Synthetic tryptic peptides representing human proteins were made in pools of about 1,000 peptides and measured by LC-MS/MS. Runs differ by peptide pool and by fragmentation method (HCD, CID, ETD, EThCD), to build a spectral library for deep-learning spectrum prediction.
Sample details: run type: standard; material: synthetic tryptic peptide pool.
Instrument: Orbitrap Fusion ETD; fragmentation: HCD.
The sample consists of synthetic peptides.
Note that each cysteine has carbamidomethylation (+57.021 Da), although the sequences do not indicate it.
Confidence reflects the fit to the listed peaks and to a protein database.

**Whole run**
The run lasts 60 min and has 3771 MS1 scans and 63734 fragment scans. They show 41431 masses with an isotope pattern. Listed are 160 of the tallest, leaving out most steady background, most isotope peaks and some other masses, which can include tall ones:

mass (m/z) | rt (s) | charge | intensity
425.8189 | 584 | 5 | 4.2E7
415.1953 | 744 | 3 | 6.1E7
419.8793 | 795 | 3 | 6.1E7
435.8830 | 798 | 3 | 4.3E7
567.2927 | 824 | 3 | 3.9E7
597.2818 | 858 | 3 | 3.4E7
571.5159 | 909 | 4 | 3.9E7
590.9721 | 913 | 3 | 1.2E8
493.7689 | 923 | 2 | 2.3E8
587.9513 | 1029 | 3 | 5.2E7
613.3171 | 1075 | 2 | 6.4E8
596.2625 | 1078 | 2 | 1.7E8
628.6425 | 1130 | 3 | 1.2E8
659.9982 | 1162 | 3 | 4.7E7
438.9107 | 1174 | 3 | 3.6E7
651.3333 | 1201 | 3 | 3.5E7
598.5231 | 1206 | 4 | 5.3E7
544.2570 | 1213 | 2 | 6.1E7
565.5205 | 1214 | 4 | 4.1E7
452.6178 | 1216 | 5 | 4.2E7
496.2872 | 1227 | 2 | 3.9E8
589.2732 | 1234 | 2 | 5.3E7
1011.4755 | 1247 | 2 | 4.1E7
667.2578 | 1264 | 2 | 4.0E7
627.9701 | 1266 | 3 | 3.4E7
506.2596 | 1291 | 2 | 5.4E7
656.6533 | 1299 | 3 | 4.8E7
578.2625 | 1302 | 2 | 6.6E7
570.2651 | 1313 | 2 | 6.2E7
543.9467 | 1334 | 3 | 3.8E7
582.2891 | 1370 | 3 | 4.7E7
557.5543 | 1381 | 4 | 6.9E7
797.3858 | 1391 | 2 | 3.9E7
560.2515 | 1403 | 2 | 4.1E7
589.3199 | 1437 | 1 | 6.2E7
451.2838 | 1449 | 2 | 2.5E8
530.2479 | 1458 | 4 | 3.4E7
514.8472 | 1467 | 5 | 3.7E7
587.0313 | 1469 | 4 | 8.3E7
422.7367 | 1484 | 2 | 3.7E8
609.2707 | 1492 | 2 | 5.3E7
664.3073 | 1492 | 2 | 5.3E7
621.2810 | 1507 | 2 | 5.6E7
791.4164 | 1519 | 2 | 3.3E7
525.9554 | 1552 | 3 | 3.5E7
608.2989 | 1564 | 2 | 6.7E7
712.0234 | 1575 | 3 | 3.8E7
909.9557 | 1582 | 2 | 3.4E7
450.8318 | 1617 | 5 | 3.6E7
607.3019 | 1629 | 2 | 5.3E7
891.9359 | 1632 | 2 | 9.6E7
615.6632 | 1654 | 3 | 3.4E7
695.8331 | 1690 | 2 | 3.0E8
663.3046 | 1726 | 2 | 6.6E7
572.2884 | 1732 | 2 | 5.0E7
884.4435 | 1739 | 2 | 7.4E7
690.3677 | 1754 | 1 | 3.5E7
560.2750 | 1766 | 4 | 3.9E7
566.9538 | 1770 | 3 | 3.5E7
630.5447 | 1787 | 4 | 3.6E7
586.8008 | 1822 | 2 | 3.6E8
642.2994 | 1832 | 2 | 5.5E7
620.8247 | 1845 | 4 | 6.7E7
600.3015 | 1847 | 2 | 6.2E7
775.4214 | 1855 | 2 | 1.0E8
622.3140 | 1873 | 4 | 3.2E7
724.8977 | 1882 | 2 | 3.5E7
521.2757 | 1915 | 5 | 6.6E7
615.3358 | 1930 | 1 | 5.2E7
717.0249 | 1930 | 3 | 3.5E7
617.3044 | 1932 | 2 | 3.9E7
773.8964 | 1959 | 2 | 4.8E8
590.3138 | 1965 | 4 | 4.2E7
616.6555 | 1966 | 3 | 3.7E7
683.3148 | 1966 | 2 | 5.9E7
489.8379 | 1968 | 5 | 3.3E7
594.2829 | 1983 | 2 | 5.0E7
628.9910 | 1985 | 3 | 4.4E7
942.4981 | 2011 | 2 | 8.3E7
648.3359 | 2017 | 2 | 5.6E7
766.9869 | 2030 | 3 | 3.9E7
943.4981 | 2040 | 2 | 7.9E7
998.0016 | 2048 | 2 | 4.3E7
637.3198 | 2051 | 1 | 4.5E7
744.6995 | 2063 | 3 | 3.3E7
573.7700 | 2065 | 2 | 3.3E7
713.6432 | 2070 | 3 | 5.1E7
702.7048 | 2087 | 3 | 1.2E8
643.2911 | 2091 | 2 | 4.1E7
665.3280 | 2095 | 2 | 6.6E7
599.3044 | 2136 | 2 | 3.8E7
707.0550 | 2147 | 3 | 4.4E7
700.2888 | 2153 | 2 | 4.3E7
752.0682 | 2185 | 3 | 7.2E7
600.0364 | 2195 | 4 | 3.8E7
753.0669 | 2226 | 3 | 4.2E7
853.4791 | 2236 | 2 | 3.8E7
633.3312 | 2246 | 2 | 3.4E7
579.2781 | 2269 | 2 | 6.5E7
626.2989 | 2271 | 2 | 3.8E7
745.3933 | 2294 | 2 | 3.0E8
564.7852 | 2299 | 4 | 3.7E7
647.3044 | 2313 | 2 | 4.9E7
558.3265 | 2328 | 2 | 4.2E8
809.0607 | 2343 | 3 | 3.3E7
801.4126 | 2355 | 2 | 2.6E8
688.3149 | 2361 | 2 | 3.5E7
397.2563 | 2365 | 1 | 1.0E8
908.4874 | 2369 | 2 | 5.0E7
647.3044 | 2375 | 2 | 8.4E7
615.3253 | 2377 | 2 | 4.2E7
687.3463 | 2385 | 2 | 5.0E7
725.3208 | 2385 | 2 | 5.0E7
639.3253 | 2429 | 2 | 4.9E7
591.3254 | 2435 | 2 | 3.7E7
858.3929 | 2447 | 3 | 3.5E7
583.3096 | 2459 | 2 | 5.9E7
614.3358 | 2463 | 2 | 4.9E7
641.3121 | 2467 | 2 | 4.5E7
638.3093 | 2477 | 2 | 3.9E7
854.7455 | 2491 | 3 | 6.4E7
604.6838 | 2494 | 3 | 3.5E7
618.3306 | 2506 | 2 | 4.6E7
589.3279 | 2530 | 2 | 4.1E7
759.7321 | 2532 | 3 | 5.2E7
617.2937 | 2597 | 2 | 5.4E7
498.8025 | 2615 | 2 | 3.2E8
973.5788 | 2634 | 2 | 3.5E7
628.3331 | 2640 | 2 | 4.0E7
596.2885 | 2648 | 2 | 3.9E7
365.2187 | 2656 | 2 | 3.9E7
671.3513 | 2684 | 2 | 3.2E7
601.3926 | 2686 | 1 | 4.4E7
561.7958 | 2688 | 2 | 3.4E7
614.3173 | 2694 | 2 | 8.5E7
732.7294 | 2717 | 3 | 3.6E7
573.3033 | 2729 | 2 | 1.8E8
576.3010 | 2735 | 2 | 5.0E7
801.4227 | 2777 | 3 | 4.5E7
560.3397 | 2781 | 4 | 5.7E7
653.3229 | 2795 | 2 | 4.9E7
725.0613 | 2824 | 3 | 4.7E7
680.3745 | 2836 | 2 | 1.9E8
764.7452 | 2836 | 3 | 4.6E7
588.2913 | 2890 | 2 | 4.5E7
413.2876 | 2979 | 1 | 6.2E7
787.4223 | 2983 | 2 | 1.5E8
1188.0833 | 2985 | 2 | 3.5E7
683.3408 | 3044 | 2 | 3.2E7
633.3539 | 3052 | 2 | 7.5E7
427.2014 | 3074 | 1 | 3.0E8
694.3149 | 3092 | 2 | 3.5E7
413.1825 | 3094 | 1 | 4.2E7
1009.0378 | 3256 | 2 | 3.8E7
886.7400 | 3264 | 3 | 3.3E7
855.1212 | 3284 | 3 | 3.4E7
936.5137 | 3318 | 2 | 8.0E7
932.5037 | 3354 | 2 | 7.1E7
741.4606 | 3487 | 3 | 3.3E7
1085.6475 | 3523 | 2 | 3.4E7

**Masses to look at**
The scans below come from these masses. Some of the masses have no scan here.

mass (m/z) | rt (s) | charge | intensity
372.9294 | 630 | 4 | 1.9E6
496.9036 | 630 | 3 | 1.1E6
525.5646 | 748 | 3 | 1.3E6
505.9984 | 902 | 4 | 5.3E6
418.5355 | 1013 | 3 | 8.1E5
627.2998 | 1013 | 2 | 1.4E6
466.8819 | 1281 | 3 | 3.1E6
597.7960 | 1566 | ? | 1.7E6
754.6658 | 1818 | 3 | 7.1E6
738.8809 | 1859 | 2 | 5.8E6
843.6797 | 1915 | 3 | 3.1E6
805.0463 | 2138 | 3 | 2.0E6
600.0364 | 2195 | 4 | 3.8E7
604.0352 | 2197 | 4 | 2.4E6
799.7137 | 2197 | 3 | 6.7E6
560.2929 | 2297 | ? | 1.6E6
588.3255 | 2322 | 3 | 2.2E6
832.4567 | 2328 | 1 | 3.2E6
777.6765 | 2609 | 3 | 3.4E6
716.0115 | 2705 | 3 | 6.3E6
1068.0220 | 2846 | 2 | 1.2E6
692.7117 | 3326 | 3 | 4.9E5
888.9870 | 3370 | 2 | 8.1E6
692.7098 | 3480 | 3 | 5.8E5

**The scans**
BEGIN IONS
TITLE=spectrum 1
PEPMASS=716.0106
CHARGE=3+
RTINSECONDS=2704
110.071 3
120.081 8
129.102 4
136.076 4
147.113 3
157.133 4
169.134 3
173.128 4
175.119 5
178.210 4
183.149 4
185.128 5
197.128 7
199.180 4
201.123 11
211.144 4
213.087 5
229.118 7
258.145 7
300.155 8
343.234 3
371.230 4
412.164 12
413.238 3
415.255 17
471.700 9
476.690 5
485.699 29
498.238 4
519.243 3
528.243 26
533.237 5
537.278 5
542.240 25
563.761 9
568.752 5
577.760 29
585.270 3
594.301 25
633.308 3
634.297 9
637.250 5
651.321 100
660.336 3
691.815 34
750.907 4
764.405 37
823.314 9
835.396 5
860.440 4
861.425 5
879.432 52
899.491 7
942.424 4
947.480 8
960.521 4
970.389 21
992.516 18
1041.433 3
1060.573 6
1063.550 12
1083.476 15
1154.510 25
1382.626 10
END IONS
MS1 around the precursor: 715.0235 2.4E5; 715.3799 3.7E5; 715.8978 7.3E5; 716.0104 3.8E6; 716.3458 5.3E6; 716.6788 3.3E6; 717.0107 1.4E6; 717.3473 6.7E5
Fragment annotation: 175.12: y(1); 537.28: y(4); 594.30: y(5); 651.32: y(6); 764.41: y(7); 879.43: y(8); 992.52: y(9); 1063.55: y(10); 213.09: b(2); 823.31: b(8); 412.16: b(8)++; 970.39: b(9); 485.70: b(9)++; 1083.48: b(10); 542.24: b(10)++; 1154.51: b(11); 577.76: b(11)++; 634.30: b(12)++; 1382.63: b(13); 691.82: b(13)++; 633.31: y(6)-H2O; 861.43: y(8)-H2O; 476.69: b(9)-H2O++; 533.24: b(10)-H2O++; 568.75: b(11)-H2O++; 157.13: int(LA-CO); 185.13: int(LA); 201.12: int(LD-CO); 229.12: int(LD); 300.16: int(ALD); 413.24: int(LALD); 110.07: imm(H); 120.08: imm(F)
Proposed peptide: PDGTEHGEFLALDLGGTNFR
Match confidence: very strong

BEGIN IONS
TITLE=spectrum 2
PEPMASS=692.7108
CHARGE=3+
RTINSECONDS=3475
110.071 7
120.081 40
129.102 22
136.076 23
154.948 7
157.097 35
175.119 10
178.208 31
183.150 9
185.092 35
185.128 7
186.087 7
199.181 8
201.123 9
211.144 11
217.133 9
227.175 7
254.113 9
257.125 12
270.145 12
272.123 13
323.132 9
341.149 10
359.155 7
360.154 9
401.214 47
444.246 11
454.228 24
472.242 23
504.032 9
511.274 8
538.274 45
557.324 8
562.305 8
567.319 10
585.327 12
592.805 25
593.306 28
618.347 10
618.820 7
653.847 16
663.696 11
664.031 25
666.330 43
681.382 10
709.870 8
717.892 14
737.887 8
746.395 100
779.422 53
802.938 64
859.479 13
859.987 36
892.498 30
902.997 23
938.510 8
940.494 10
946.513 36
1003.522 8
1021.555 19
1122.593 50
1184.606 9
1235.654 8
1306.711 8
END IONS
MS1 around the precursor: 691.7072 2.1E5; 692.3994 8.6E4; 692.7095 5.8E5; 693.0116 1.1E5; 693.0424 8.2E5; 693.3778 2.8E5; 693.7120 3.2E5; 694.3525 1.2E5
Fragment annotation: 175.12: y(1); 401.21: y(3); 538.27: y(4); 666.33: y(5); 779.42: y(6); 892.50: y(7); 1021.56: y(8); 511.27: y(8)++; 1122.59: y(9); 1235.65: y(10); 618.35: y(10)++; 1306.71: y(11); 653.85: y(11)++; 717.89: y(12)++; 746.40: y(13)++; 802.94: y(14)++; 859.48: y(15)++; 903.00: y(16)++; 946.51: y(17)++; 663.70: y(18)+++; 185.09: b(2); 272.12: b(3); 359.16: b(4); 472.24: b(5); 585.33: b(6); 1184.61: b(12); 1003.52: y(8)-H2O; 737.89: y(13)-NH3++; 254.11: b(3)-H2O; 341.15: b(4)-H2O; 454.23: b(5)-H2O; 567.32: b(6)-H2O; 157.10: a(2); 444.25: a(5); 557.32: a(6); 185.13: int(AL); 186.09: int(GQ); 199.18: int(LI-CO); 201.12: int(SL); 227.18: int(LI); 257.13: int(GQA); 110.07: imm(H); 664.03: y(18)+++ isotope
Proposed peptide: SPSSLIGQALTEILQHPER
Match confidence: very strong

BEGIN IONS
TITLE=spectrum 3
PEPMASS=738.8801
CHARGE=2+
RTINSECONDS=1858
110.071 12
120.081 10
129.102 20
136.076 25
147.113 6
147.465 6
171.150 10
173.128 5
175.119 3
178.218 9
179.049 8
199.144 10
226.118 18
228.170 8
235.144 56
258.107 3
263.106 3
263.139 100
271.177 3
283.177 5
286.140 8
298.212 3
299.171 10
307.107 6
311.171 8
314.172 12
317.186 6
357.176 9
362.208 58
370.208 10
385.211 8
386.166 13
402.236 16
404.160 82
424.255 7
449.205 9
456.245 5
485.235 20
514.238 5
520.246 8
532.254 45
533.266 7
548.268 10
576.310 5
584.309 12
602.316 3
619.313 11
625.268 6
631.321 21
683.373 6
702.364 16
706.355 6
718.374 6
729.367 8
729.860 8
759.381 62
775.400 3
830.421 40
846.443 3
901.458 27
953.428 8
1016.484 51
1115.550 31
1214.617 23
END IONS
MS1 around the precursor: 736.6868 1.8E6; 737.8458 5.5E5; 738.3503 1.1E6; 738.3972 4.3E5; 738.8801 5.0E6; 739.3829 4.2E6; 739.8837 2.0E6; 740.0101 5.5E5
Fragment annotation: 179.05: y(1); 307.11: y(2); 404.16: y(3); 532.25: y(4); 631.32: y(5); 702.36: y(6); 759.38: y(7); 830.42: y(8); 901.46: y(9); 1016.48: y(10); 1115.55: y(11); 1214.62: y(12); 263.14: b(2); 362.21: b(3); 576.31: b(5); 718.37: b(7); 775.40: b(8); 846.44: b(9); 514.24: y(4)-H2O; 235.14: a(2); 171.15: int(VV-CO); 199.14: int(VV); 226.12: int(PQ); 228.17: int(VK); 258.11: int(DAA); 286.14: int(VDA); 298.21: int(VVV); 299.17: int(AGAV); 314.17: int(VVD); 357.18: int(VDAA); 385.21: int(VVDA); 136.08: imm(Y); 533.27: y(4) isotope
Proposed peptide: YVVVDAAGAVKPQC
Match confidence: very strong

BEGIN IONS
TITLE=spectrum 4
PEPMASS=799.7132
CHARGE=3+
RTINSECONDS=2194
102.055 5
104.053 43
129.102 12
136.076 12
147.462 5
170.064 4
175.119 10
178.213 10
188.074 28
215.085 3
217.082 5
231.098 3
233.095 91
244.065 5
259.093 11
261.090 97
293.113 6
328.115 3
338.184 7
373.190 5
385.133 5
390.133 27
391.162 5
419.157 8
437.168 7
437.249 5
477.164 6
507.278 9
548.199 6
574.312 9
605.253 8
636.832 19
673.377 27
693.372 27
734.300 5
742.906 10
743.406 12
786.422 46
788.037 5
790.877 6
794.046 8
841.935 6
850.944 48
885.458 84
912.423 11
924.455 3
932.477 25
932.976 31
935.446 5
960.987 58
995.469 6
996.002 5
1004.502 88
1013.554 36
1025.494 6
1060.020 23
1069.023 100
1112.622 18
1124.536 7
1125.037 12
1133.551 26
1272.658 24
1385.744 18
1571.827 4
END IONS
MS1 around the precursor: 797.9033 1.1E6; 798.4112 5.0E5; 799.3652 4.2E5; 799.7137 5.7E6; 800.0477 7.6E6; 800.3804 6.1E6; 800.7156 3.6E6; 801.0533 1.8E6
Fragment annotation: 175.12: y(1); 338.18: y(2); 437.25: y(3); 574.31: y(4); 673.38: y(5); 885.46: y(7); 1013.55: y(8); 507.28: y(8)++; 1112.62: y(9); 1272.66: y(10); 636.83: y(10)++; 1385.74: y(11); 693.37: y(11)++; 742.91: y(12)++; 1571.83: y(13); 786.42: y(13)++; 850.94: y(14)++; 932.48: y(15)++; 960.99: y(16)++; 1004.50: y(17)++; 1069.02: y(18)++; 1133.55: y(19)++; 261.09: b(2); 390.13: b(3); 477.16: b(4); 912.42: b(16)++; 841.94: y(14)-H2O++; 1060.02: y(18)-H2O++; 1124.54: y(19)-H2O++; 1125.04: y(19)-NH3++; 233.10: a(2); 217.08: int(ES); 231.10: int(EE-CO); 259.09: int(EE); 293.11: int(YE); 373.19: int(VLC); 437.17: int(ESGY); 102.06: imm(E); 104.05: imm(M); 136.08: imm(Y); 743.41: y(12)++ isotope; 932.98: y(15)++ isotope
Proposed peptide: MEESGYESVLCVKPDVHVYR
Match confidence: very strong

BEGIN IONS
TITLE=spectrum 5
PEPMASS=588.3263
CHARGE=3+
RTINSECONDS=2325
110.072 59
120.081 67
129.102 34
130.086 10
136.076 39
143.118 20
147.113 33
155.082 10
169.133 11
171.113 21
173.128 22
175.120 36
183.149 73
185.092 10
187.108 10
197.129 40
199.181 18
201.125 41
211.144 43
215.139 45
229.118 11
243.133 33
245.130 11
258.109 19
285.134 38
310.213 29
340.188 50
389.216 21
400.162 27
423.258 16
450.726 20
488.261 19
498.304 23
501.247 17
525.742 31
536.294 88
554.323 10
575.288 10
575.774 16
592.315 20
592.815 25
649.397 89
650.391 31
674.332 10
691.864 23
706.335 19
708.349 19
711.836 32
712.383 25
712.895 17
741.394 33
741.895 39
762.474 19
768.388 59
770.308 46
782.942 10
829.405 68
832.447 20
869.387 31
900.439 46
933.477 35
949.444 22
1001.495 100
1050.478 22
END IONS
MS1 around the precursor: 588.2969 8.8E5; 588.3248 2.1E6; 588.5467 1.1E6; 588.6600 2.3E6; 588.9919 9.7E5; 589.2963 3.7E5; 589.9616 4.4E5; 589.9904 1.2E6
Fragment annotation: 147.11: y(1); 498.30: y(4); 829.41: y(7); 900.44: y(8); 450.73: y(8)++; 1001.50: y(9); 501.25: y(9)++; 712.38: y(13)++; 211.14: b(2); 340.19: b(3); 649.40: b(6); 762.47: b(7); 129.10: y(1)-H2O; 130.09: y(1)-NH3; 768.39: y(14)-NH3++; 183.15: a(2); 169.13: int(PV-CO); 197.13: int(PV); 215.14: int(IT); 243.13: int(IE); 310.21: int(PVL); 110.07: imm(H); 650.39: b(6) isotope; 712.90: y(13)++ isotope
Proposed peptide: PIEPVLITASEDHTLK
Match confidence: very strong

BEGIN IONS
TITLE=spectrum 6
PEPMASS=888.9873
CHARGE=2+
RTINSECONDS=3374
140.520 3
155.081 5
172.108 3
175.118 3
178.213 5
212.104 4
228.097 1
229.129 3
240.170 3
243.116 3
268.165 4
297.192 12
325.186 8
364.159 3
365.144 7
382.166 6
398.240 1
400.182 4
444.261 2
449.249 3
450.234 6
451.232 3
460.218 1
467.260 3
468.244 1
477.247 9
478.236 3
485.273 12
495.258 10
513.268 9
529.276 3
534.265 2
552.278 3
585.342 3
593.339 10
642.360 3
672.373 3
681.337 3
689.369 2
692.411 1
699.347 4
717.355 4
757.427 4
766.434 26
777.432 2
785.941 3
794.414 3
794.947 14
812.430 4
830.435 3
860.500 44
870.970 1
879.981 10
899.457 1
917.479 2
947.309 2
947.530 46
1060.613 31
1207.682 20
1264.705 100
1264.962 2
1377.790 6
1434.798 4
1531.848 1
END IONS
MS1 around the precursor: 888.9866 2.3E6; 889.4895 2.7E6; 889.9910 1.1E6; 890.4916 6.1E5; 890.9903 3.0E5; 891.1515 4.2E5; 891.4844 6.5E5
Fragment annotation: 175.12: y(1); 593.34: y(5); 692.41: y(6); 860.50: y(8); 947.53: y(9); 1060.61: y(10); 1207.68: y(11); 1264.71: y(12); 1377.79: y(13); 1434.80: y(14); 1531.85: y(15); 766.43: y(15)++; 794.95: y(16)++; 400.18: b(5); 513.27: b(6); 717.36: b(8); 830.44: b(9); 917.48: b(10); 757.43: y(15)-H2O++; 785.94: y(16)-H2O++; 228.10: b(3)-H2O; 382.17: b(5)-H2O; 495.26: b(6)-H2O; 552.28: b(7)-H2O; 699.35: b(8)-H2O; 812.43: b(9)-H2O; 899.46: b(10)-H2O; 485.27: a(6); 689.37: a(8); 879.98: parent-H2O++; 155.08: int(GP); 212.10: int(GPG); 268.17: int(PGI); 325.19: int(GPGI); 585.34: int(PGIGFL)
Proposed peptide: STGPGIGFLSPAVGTLFR
Match confidence: very strong

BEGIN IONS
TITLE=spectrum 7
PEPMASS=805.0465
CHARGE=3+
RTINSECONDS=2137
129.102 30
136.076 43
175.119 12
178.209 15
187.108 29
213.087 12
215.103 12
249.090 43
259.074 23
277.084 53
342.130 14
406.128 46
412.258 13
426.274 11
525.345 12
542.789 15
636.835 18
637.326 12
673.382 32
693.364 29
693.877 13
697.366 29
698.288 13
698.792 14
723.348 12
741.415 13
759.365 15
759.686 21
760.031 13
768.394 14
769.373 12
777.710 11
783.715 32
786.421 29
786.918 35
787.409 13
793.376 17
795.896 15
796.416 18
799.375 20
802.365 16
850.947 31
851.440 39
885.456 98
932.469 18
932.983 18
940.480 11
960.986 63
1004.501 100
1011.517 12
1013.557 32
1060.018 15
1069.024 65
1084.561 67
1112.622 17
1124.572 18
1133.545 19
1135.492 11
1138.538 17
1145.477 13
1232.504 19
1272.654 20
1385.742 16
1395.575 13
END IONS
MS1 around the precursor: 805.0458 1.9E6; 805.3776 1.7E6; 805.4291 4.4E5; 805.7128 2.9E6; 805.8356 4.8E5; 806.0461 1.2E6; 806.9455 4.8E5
Compared with scan 4, the neutral mass is about 16.00 Da heavier. The peaks in common include that scan's y(11)++, y(13)++, y(14)++, y(15)++, y(16)++, y(17)++, y(18)++ and y(19)++. Shifted by that mass: that scan's b(2) to 277.08, b(3) to 406.13.
Fragment annotation: 175.12: y(1); 673.38: y(5); 885.46: y(7); 1013.56: y(8); 1112.62: y(9); 1272.65: y(10); 636.84: y(10)++; 1385.74: y(11); 693.36: y(11)++; 786.42: y(13)++; 850.95: y(14)++; 932.47: y(15)++; 960.99: y(16)++; 1004.50: y(17)++; 1069.02: y(18)++; 1133.55: y(19)++; 277.08: b(2); 406.13: b(3); 1060.02: y(18)-H2O++; 213.09: b(2)-CH4SO; 259.07: b(2)-H2O; 342.13: b(3)-CH4SO; 249.09: a(2); 783.72: parent-CH4SO+++; 799.38: parent-NH3+++; 187.11: int(SV); 215.10: int(DV); 136.08: imm(Y); 637.33: y(10)++ isotope; 693.88: y(11)++ isotope; 786.92: y(13)++ isotope; 787.41: y(13)++ 2nd isotope; 851.44: y(14)++ isotope; 932.98: y(15)++ isotope
Proposed peptide: M(ox)EESGYESVLCVKPDVHVYR
Match confidence: very strong

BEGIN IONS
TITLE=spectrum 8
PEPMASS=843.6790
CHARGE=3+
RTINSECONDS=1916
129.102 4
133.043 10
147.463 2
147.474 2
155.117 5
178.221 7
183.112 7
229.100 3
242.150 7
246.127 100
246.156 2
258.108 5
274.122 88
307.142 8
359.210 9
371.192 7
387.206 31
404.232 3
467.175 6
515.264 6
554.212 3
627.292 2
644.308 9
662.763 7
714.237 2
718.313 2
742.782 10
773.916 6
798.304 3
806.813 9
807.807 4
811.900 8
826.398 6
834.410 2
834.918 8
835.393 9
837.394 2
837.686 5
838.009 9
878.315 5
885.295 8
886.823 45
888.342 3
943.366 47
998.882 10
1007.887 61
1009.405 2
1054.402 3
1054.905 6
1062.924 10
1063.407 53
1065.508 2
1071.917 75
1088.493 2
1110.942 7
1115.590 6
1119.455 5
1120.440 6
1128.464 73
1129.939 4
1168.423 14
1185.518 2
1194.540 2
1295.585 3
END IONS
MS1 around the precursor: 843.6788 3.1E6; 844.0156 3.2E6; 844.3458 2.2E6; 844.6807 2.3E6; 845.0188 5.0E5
Fragment annotation: 307.14: y(2); 467.18: y(3); 554.21: y(4); 714.24: y(5); 885.30: y(7); 1168.42: y(10); 662.76: y(11)++; 742.78: y(12)++; 806.81: y(13)++; 886.82: y(14)++; 943.37: y(15)++; 1007.89: y(16)++; 1071.92: y(17)++; 1128.46: y(18)++; 274.12: b(2); 387.21: b(3); 515.26: b(4); 644.31: b(5); 129.10: y(1)-H2O; 878.32: y(14)-NH3++; 998.88: y(16)-H2O++; 1063.41: y(17)-NH3++; 1119.46: y(18)-H2O++; 133.04: a(1); 246.13: a(2); 359.21: a(3); 838.01: parent-NH3+++; 242.15: int(IQ); 258.11: int(QE); 371.19: int(IQE)
Proposed peptide: CLIQELCQCRPGEGNCSCCK
Match confidence: very strong

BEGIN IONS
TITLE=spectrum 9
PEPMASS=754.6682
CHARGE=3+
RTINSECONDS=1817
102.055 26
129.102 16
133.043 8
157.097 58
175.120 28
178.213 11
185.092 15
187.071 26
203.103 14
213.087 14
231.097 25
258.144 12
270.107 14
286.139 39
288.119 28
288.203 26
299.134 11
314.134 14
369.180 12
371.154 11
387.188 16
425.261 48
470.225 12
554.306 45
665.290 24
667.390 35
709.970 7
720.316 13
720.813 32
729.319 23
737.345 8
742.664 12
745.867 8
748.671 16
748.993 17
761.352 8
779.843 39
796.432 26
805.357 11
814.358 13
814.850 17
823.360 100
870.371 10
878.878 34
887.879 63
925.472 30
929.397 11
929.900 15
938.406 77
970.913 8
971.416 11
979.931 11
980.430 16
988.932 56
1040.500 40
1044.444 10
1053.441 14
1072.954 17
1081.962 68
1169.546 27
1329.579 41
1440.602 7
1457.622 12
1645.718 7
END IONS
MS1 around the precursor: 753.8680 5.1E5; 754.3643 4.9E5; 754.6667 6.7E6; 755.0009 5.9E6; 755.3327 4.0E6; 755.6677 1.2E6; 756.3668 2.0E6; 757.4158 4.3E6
Fragment annotation: 175.12: y(1); 288.20: y(2); 425.26: y(3); 554.31: y(4); 667.39: y(5); 796.43: y(6); 925.47: y(7); 1040.50: y(8); 1169.55: y(9); 1329.58: y(10); 665.29: y(10)++; 1457.62: y(11); 729.32: y(11)++; 779.84: y(12)++; 1645.72: y(13); 823.36: y(13)++; 887.88: y(14)++; 938.41: y(15)++; 988.93: y(16)++; 1053.44: y(17)++; 1081.96: y(18)++; 157.10: b(2); 286.14: b(3); 387.19: b(4); 805.36: b(8); 1044.44: b(18)++; 1440.60: y(11)-NH3; 720.32: y(11)-H2O++; 720.81: y(11)-NH3++; 814.36: y(13)-H2O++; 814.85: y(13)-NH3++; 878.88: y(14)-H2O++; 929.40: y(15)-H2O++; 929.90: y(15)-NH3++; 979.93: y(16)-H2O++; 1072.95: y(18)-H2O++; 369.18: b(4)-H2O; 470.23: b(5)-H2O; 129.10: a(2); 258.14: a(3); 748.67: parent-H2O+++; 748.99: parent-NH3+++; 185.09: int(TT-H2O); 187.07: int(GE); 203.10: int(TT); 213.09: int(ET-H2O); 231.10: int(ET); 270.11: int(GET-H2O); 288.12: int(GET); 102.06: imm(E); 133.04: imm(C(cam)); 980.43: y(16)-H2O++ isotope
Proposed peptide: VGETTESTQCEDEELEHLR
Match confidence: very strong

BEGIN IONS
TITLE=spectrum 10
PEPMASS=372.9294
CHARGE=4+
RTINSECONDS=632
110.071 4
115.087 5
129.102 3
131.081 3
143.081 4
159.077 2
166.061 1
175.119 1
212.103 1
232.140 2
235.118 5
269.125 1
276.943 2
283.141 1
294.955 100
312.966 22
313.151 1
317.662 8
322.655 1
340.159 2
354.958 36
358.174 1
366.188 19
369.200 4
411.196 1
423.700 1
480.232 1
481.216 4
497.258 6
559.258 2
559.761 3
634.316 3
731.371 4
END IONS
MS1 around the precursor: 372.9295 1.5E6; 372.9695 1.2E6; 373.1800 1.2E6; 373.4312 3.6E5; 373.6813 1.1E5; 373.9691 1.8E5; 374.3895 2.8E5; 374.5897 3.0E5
Fragment annotation: 175.12: y(1); 232.14: y(2); 369.20: y(3); 497.26: y(4); 634.32: y(5); 317.66: y(5)++; 731.37: y(6); 366.19: y(6)++; 423.70: y(7)++; 481.22: y(8)++; 559.26: y(10)++; 143.08: b(2); 480.23: y(4)-NH3; 283.14: b(4)-H2O; 411.20: b(6)-H2O; 115.09: a(2); 110.07: imm(H); 559.76: y(10)++ isotope
Proposed peptide: AAASAGVDDPHQHGR
Match confidence: very strong

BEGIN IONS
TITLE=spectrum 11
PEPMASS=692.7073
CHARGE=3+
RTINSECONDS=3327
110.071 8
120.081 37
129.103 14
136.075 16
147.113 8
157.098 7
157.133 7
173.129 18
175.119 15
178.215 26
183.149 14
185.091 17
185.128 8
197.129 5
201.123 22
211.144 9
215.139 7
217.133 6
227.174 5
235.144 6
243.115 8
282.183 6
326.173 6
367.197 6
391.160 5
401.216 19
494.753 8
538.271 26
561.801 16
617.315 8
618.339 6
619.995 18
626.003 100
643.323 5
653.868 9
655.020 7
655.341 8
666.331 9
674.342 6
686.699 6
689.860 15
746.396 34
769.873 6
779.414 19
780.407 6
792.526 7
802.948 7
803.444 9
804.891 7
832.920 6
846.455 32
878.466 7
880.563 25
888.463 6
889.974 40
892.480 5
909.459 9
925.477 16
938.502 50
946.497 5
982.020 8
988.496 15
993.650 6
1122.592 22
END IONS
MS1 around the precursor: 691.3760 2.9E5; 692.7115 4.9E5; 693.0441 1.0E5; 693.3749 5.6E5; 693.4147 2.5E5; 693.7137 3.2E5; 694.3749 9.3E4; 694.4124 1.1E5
Same precursor as scan 2, but 2 min earlier. Recurring here: that scan's y(4), y(5), y(6), y(9), y(10)++, y(13)++, y(14)++ and y(17)++.
Fragment annotation: 175.12: y(1); 401.22: y(3); 538.27: y(4); 666.33: y(5); 779.41: y(6); 1122.59: y(9); 561.80: y(9)++; 618.34: y(10)++; 653.87: y(11)++; 746.40: y(13)++; 802.95: y(14)++; 946.50: y(17)++; 185.09: b(2); 878.47: b(17)-NH3++; 157.10: a(2); 686.70: parent-H2O+++; 110.07: imm(H); 780.41: y(6) isotope; 803.44: y(14)++ isotope
Proposed peptide: SPSSLIGQALTEILQHPER
Match confidence: very strong

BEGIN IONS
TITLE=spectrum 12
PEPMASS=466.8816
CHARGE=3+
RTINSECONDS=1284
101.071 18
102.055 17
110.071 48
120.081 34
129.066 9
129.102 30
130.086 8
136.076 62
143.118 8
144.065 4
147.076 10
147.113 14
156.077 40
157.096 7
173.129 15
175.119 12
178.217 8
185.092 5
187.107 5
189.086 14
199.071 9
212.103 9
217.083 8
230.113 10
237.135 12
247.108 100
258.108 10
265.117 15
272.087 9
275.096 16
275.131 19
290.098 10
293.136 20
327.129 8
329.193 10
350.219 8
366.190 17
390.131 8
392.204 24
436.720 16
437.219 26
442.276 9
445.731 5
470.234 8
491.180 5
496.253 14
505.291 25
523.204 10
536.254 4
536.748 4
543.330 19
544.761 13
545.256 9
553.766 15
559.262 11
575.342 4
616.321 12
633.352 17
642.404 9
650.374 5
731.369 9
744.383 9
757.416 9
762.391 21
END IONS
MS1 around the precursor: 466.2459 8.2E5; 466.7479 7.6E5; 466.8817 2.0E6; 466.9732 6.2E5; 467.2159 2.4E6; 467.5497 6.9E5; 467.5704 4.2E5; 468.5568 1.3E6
Fragment annotation: 156.08: y(1); 293.14: y(2); 392.20: y(3); 505.29: y(4); 633.35: y(5); 762.39: y(6); 445.73: y(7)++; 496.25: y(8)++; 553.77: y(9)++; 616.32: y(5)-NH3; 744.38: y(6)-H2O; 436.72: y(7)-H2O++; 437.22: y(7)-NH3++; 544.76: y(9)-H2O++; 545.26: y(9)-NH3++; 390.13: b(3)-H2O; 491.18: b(4)-H2O; 102.06: a(1); 265.12: a(2); 189.09: int(DT-CO); 199.07: int(DT-H2O); 212.10: int(TQ-H2O); 217.08: int(DT); 230.11: int(TQ); 237.14: int(VH); 258.11: int(QE); 350.22: int(LVH); 101.07: imm(Q); 110.07: imm(H); 136.08: imm(Y)
Proposed peptide: EYDTQEQLVHH
Match confidence: very strong

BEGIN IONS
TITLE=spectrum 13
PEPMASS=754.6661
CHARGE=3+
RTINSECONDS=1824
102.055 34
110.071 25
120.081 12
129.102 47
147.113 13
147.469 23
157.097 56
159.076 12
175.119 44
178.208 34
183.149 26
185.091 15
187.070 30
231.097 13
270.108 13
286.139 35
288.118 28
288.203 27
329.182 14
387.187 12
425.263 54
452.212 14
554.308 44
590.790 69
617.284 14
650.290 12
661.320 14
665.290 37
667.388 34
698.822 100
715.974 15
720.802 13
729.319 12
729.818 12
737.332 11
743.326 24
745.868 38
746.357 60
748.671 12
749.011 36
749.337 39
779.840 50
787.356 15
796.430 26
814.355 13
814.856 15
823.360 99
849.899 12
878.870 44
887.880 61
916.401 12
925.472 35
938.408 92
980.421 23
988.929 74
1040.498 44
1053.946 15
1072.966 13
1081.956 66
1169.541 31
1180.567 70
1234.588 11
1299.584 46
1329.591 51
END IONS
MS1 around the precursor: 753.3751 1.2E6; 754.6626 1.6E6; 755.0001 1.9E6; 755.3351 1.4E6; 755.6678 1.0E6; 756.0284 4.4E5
The same precursor as scan 9 and at about the same time. Shared peaks include scan 9's y(10)++, y(11)++, y(12)++, y(13)++, y(14)++, y(15)++, y(16)++ and y(18)++.
Fragment annotation: 175.12: y(1); 288.20: y(2); 425.26: y(3); 554.31: y(4); 667.39: y(5); 796.43: y(6); 925.47: y(7); 1040.50: y(8); 1169.54: y(9); 665.29: y(10)++; 729.32: y(11)++; 779.84: y(12)++; 823.36: y(13)++; 887.88: y(14)++; 938.41: y(15)++; 988.93: y(16)++; 1081.96: y(18)++; 157.10: b(2); 286.14: b(3); 387.19: b(4); 617.28: b(6); 720.80: y(11)-NH3++; 814.36: y(13)-H2O++; 878.87: y(14)-H2O++; 980.42: y(16)-NH3++; 1072.97: y(18)-H2O++; 787.36: b(8)-H2O; 129.10: a(2); 159.08: int(GE-CO); 187.07: int(GE); 231.10: int(ET); 270.11: int(GET-H2O); 288.12: int(GET); 102.06: imm(E); 110.07: imm(H); 729.82: y(11)++ isotope; 814.86: y(13)-H2O++ isotope
Proposed peptide: VGETTESTQCEDEELEHLR
Match confidence: very strong

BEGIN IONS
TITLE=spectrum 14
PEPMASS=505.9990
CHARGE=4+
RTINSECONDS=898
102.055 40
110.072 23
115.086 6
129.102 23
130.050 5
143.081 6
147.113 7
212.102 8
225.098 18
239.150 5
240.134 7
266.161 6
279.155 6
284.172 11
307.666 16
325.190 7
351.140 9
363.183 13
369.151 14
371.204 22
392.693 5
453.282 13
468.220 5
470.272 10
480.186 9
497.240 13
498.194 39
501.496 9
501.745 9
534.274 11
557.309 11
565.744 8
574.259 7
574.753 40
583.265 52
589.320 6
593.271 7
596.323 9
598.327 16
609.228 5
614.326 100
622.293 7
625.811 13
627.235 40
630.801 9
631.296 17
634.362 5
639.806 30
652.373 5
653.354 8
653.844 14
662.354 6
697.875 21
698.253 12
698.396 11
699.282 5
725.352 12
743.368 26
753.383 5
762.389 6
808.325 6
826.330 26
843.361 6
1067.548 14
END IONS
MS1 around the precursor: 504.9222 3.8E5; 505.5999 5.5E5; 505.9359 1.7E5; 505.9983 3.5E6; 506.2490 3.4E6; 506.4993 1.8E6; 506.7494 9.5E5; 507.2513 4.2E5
Fragment annotation: 147.11: y(1); 284.17: y(2); 371.20: y(3); 470.27: y(4); 557.31: y(5); 279.16: y(5)++; 614.33: y(6); 307.67: y(6)++; 743.37: y(7); 1067.55: y(10); 534.27: y(10)++; 598.33: y(11)++; 662.35: y(12)++; 697.88: y(13)++; 762.39: y(14)++; 225.10: b(2); 369.15: b(4); 498.19: b(5); 627.24: b(6); 826.33: b(8); 583.27: b(11)++; 639.81: b(12)++; 129.10: y(1)-H2O; 266.16: y(2)-H2O; 725.35: y(7)-H2O; 363.18: y(7)-H2O++; 589.32: y(11)-H2O++; 653.35: y(12)-H2O++; 653.84: y(12)-NH3++; 753.38: y(14)-H2O++; 351.14: b(4)-H2O; 480.19: b(5)-H2O; 609.23: b(6)-H2O; 808.33: b(8)-H2O; 574.26: b(11)-H2O++; 574.75: b(11)-NH3++; 630.80: b(12)-H2O++; 631.30: b(12)-NH3++; 501.50: parent-H2O++++; 501.75: parent-NH3++++; 212.10: int(PN); 325.19: int(PNL); 453.28: int(KPNL); 102.06: imm(E); 110.07: imm(H)
Proposed peptide: HSGSEEAQKPNLEGSVSHK
Match confidence: very strong

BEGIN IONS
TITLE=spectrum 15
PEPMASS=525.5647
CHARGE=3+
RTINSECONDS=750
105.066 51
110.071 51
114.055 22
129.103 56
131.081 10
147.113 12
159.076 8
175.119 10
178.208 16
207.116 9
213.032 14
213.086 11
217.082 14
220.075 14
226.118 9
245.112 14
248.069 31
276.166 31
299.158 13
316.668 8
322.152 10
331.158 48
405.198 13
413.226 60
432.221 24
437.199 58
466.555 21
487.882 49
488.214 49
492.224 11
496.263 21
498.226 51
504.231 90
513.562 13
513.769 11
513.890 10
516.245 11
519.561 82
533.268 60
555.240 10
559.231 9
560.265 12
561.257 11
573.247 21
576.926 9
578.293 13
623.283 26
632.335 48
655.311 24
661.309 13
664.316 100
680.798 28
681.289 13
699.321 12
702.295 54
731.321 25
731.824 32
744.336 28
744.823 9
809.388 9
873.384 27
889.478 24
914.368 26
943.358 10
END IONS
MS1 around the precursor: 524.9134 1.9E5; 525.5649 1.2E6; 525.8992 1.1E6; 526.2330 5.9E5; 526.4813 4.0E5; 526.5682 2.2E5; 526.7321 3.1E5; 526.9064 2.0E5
Fragment annotation: 147.11: y(1); 131.08: y(2)++; 432.22: y(4); 533.27: y(5); 632.34: y(6); 316.67: y(6)++; 889.48: y(9); 513.77: y(10)++; 578.29: y(11)++; 664.32: y(13)++; 744.34: y(14)++; 248.07: b(2); 943.36: b(9); 129.10: y(1)-H2O; 516.25: y(5)-NH3; 655.31: y(13)-H2O++; 220.08: a(2); 519.56: parent-H2O+++; 110.07: imm(H)
Proposed peptide: SCGDEHSAVVTGNNK
Match confidence: strong

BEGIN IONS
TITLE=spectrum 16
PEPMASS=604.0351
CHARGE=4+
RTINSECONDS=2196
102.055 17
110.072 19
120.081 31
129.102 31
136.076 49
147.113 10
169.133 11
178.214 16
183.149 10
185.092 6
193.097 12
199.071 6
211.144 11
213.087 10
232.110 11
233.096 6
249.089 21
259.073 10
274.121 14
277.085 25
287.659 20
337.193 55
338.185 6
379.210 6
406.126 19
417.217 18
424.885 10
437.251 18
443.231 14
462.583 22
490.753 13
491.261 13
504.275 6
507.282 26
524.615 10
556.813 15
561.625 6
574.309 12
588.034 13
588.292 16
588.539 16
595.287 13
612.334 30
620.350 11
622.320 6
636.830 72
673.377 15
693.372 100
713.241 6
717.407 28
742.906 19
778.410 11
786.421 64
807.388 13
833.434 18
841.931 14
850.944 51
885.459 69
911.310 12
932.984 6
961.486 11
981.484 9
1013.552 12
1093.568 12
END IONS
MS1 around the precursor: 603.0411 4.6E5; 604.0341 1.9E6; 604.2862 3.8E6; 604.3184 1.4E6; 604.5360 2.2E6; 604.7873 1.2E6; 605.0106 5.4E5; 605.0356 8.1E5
The same neutral mass as scan 7, in a different charge state. Shared peaks include scan 7's b(3), y(5), y(7), y(8), y(10)++, y(11)++, y(13)++ and y(14)++.
Fragment annotation: 338.19: y(2); 437.25: y(3); 574.31: y(4); 287.66: y(4)++; 673.38: y(5); 337.19: y(5)++; 885.46: y(7); 443.23: y(7)++; 1013.55: y(8); 507.28: y(8)++; 556.81: y(9)++; 636.83: y(10)++; 424.89: y(10)+++; 693.37: y(11)++; 462.58: y(11)+++; 742.91: y(12)++; 786.42: y(13)++; 524.62: y(13)+++; 850.94: y(14)++; 277.09: b(2); 406.13: b(3); 713.24: b(6); 841.93: y(14)-H2O++; 213.09: b(2)-CH4SO; 259.07: b(2)-H2O; 911.31: b(8)-H2O; 249.09: a(2); 588.03: parent-CH4SO++++; 274.12: int(LC); 102.06: imm(E); 110.07: imm(H); 136.08: imm(Y); 588.29: parent-CH4SO++++ isotope; 588.54: parent-CH4SO++++ 2nd isotope
Proposed peptide: M(ox)EESGYESVLCVKPDVHVYR
Match confidence: very strong

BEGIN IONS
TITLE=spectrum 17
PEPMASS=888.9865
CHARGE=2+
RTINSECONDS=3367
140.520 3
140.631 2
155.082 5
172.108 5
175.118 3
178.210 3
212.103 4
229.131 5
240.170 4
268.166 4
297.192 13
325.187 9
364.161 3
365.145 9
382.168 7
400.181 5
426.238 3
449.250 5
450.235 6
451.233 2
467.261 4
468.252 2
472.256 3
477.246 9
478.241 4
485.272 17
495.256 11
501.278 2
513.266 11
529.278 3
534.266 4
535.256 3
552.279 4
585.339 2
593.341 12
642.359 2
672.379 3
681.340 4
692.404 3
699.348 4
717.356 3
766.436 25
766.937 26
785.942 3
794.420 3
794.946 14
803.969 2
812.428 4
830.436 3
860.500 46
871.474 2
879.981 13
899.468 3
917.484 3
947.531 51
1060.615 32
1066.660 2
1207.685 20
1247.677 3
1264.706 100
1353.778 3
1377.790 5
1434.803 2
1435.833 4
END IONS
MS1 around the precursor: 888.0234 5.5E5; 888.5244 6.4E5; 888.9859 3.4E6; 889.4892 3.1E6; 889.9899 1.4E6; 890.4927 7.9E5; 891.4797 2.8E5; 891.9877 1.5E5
The same precursor as scan 6 and at about the same time. Shared peaks include that scan's y(9), y(10), y(11), y(12), y(13), y(14), y(15)++ and y(16)++.
Fragment annotation: 175.12: y(1); 593.34: y(5); 692.40: y(6); 860.50: y(8); 947.53: y(9); 1060.62: y(10); 1207.69: y(11); 1264.71: y(12); 1377.79: y(13); 1434.80: y(14); 766.44: y(15)++; 794.95: y(16)++; 400.18: b(5); 513.27: b(6); 717.36: b(8); 830.44: b(9); 1247.68: y(12)-NH3; 785.94: y(16)-H2O++; 382.17: b(5)-H2O; 495.26: b(6)-H2O; 552.28: b(7)-H2O; 699.35: b(8)-H2O; 812.43: b(9)-H2O; 899.47: b(10)-H2O; 485.27: a(6); 879.98: parent-H2O++; 155.08: int(GP); 212.10: int(GPG); 268.17: int(PGI); 325.19: int(GPGI); 426.24: int(PAVGT); 472.26: int(PGIGF); 585.34: int(PGIGFL); 766.94: y(15)++ isotope
Proposed peptide: STGPGIGFLSPAVGTLFR
Match confidence: very strong

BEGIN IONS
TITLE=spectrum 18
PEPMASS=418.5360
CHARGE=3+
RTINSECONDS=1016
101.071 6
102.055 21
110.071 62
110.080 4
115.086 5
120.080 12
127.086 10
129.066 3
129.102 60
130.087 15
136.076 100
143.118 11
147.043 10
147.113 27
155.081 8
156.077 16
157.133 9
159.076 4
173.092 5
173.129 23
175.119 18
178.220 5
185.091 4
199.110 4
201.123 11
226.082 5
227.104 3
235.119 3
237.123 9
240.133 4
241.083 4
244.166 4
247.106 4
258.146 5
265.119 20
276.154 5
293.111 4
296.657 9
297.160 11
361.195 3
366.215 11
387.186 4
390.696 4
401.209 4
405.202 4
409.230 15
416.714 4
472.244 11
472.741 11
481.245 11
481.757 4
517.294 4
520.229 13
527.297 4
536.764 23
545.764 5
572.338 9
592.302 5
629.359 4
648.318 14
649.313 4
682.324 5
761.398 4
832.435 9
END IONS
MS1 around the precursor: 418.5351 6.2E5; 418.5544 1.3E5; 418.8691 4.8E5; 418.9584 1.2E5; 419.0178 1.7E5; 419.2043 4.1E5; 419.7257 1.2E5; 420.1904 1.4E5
Fragment annotation: 147.11: y(1); 276.15: y(2); 405.20: y(3); 520.23: y(4); 648.32: y(5); 761.40: y(6); 832.44: y(7); 416.71: y(7)++; 481.25: y(8)++; 545.76: y(9)++; 293.11: b(2); 129.10: y(1)-H2O; 130.09: y(1)-NH3; 258.15: y(2)-H2O; 387.19: y(3)-H2O; 472.24: y(8)-H2O++; 472.74: y(8)-NH3++; 536.76: y(9)-H2O++; 265.12: a(2); 102.06: imm(E); 136.08: imm(Y); 649.31: y(5) isotope
Proposed peptide: YEEALKDEEK
Match confidence: very strong

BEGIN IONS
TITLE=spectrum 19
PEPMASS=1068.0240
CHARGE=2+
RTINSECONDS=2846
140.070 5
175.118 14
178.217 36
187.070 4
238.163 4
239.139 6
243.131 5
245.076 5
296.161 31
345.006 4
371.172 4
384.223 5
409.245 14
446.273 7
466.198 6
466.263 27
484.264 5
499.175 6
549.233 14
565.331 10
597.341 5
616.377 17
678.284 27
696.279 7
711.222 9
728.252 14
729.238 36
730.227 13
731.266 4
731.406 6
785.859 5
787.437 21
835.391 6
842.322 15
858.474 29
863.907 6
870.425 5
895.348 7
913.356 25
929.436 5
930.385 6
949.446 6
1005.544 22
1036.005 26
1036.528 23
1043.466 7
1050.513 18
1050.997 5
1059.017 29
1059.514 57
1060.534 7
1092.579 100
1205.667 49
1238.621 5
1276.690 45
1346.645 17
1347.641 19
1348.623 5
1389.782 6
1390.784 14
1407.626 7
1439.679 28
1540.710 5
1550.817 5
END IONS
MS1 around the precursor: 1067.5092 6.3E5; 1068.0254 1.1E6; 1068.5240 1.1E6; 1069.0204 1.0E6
Fragment annotation: 175.12: y(1); 446.27: y(4); 616.38: y(6); 787.44: y(8); 858.47: y(9); 1005.54: y(10); 1092.58: y(11); 1205.67: y(12); 1276.69: y(13); 1389.78: y(14); 930.39: b(9); 1043.47: b(10); 1348.62: b(13); 728.25: b(7)-H2O; 729.24: b(7)-NH3; 842.32: b(8)-NH3; 913.36: b(9)-NH3; 1059.02: parent-H2O++; 1059.51: parent-NH3++; 187.07: int(GE); 245.08: int(ED)
Proposed peptide: SGEDNQDLAISFAGNGLSALR
Match confidence: very strong

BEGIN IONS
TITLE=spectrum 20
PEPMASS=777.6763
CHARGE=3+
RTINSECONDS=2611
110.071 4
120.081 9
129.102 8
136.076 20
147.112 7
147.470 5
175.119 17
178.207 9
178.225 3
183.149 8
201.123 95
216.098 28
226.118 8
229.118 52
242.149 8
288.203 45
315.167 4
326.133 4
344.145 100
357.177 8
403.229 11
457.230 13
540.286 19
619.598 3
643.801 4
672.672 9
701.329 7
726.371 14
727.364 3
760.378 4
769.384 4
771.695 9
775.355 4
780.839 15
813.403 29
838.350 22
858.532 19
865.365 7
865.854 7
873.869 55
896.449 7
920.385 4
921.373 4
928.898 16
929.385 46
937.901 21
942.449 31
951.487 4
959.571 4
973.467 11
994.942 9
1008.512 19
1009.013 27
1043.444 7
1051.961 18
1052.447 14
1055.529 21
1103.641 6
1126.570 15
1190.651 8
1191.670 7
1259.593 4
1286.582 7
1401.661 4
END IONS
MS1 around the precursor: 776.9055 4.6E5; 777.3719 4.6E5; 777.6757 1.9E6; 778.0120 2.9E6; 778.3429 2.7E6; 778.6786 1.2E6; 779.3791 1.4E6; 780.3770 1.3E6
Fragment annotation: 175.12: y(1); 288.20: y(2); 403.23: y(3); 540.29: y(4); 726.37: y(5); 813.40: y(6); 942.45: y(7); 1055.53: y(8); 1126.57: y(9); 1286.58: y(10); 643.80: y(10)++; 780.84: y(12)++; 838.35: y(13)++; 873.87: y(14)++; 937.90: y(15)++; 1051.96: y(17)++; 229.12: b(2); 344.15: b(3); 457.23: b(4); 865.37: y(14)-NH3++; 928.90: y(15)-H2O++; 929.39: y(15)-NH3++; 1043.44: y(17)-NH3++; 326.13: b(3)-H2O; 201.12: a(2); 242.15: int(LQ); 357.18: int(DLQ); 110.07: imm(H); 727.36: y(5) isotope; 865.85: y(14)-NH3++ isotope; 1052.45: y(17)++ isotope
Proposed peptide: DLDLQADCNCALESWHDIR
Match confidence: very strong

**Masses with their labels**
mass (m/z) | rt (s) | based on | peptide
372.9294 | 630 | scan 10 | AAASAGVDDPHQHGR
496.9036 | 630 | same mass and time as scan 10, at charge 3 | AAASAGVDDPHQHGR
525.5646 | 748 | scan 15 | SCGDEHSAVVTGNNK
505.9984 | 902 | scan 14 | HSGSEEAQKPNLEGSVSHK
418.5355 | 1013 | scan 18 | YEEALKDEEK
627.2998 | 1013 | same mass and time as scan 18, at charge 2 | YEEALKDEEK
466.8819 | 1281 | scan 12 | EYDTQEQLVHH
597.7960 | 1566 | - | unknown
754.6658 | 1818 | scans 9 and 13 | VGETTESTQCEDEELEHLR
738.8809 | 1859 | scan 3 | YVVVDAAGAVKPQC
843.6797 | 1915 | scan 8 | CLIQELCQCRPGEGNCSCCK
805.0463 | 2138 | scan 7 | M(ox)EESGYESVLCVKPDVHVYR
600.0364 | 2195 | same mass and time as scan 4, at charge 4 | MEESGYESVLCVKPDVHVYR
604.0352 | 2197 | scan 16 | M(ox)EESGYESVLCVKPDVHVYR
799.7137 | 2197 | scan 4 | MEESGYESVLCVKPDVHVYR
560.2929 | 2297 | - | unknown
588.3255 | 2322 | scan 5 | PIEPVLITASEDHTLK
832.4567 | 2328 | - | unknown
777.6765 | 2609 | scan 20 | DLDLQADCNCALESWHDIR
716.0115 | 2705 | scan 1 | PDGTEHGEFLALDLGGTNFR
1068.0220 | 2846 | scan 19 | SGEDNQDLAISFAGNGLSALR
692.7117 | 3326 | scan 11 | SPSSLIGQALTEILQHPER
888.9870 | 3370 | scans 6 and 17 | STGPGIGFLSPAVGTLFR
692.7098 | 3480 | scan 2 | SPSSLIGQALTEILQHPER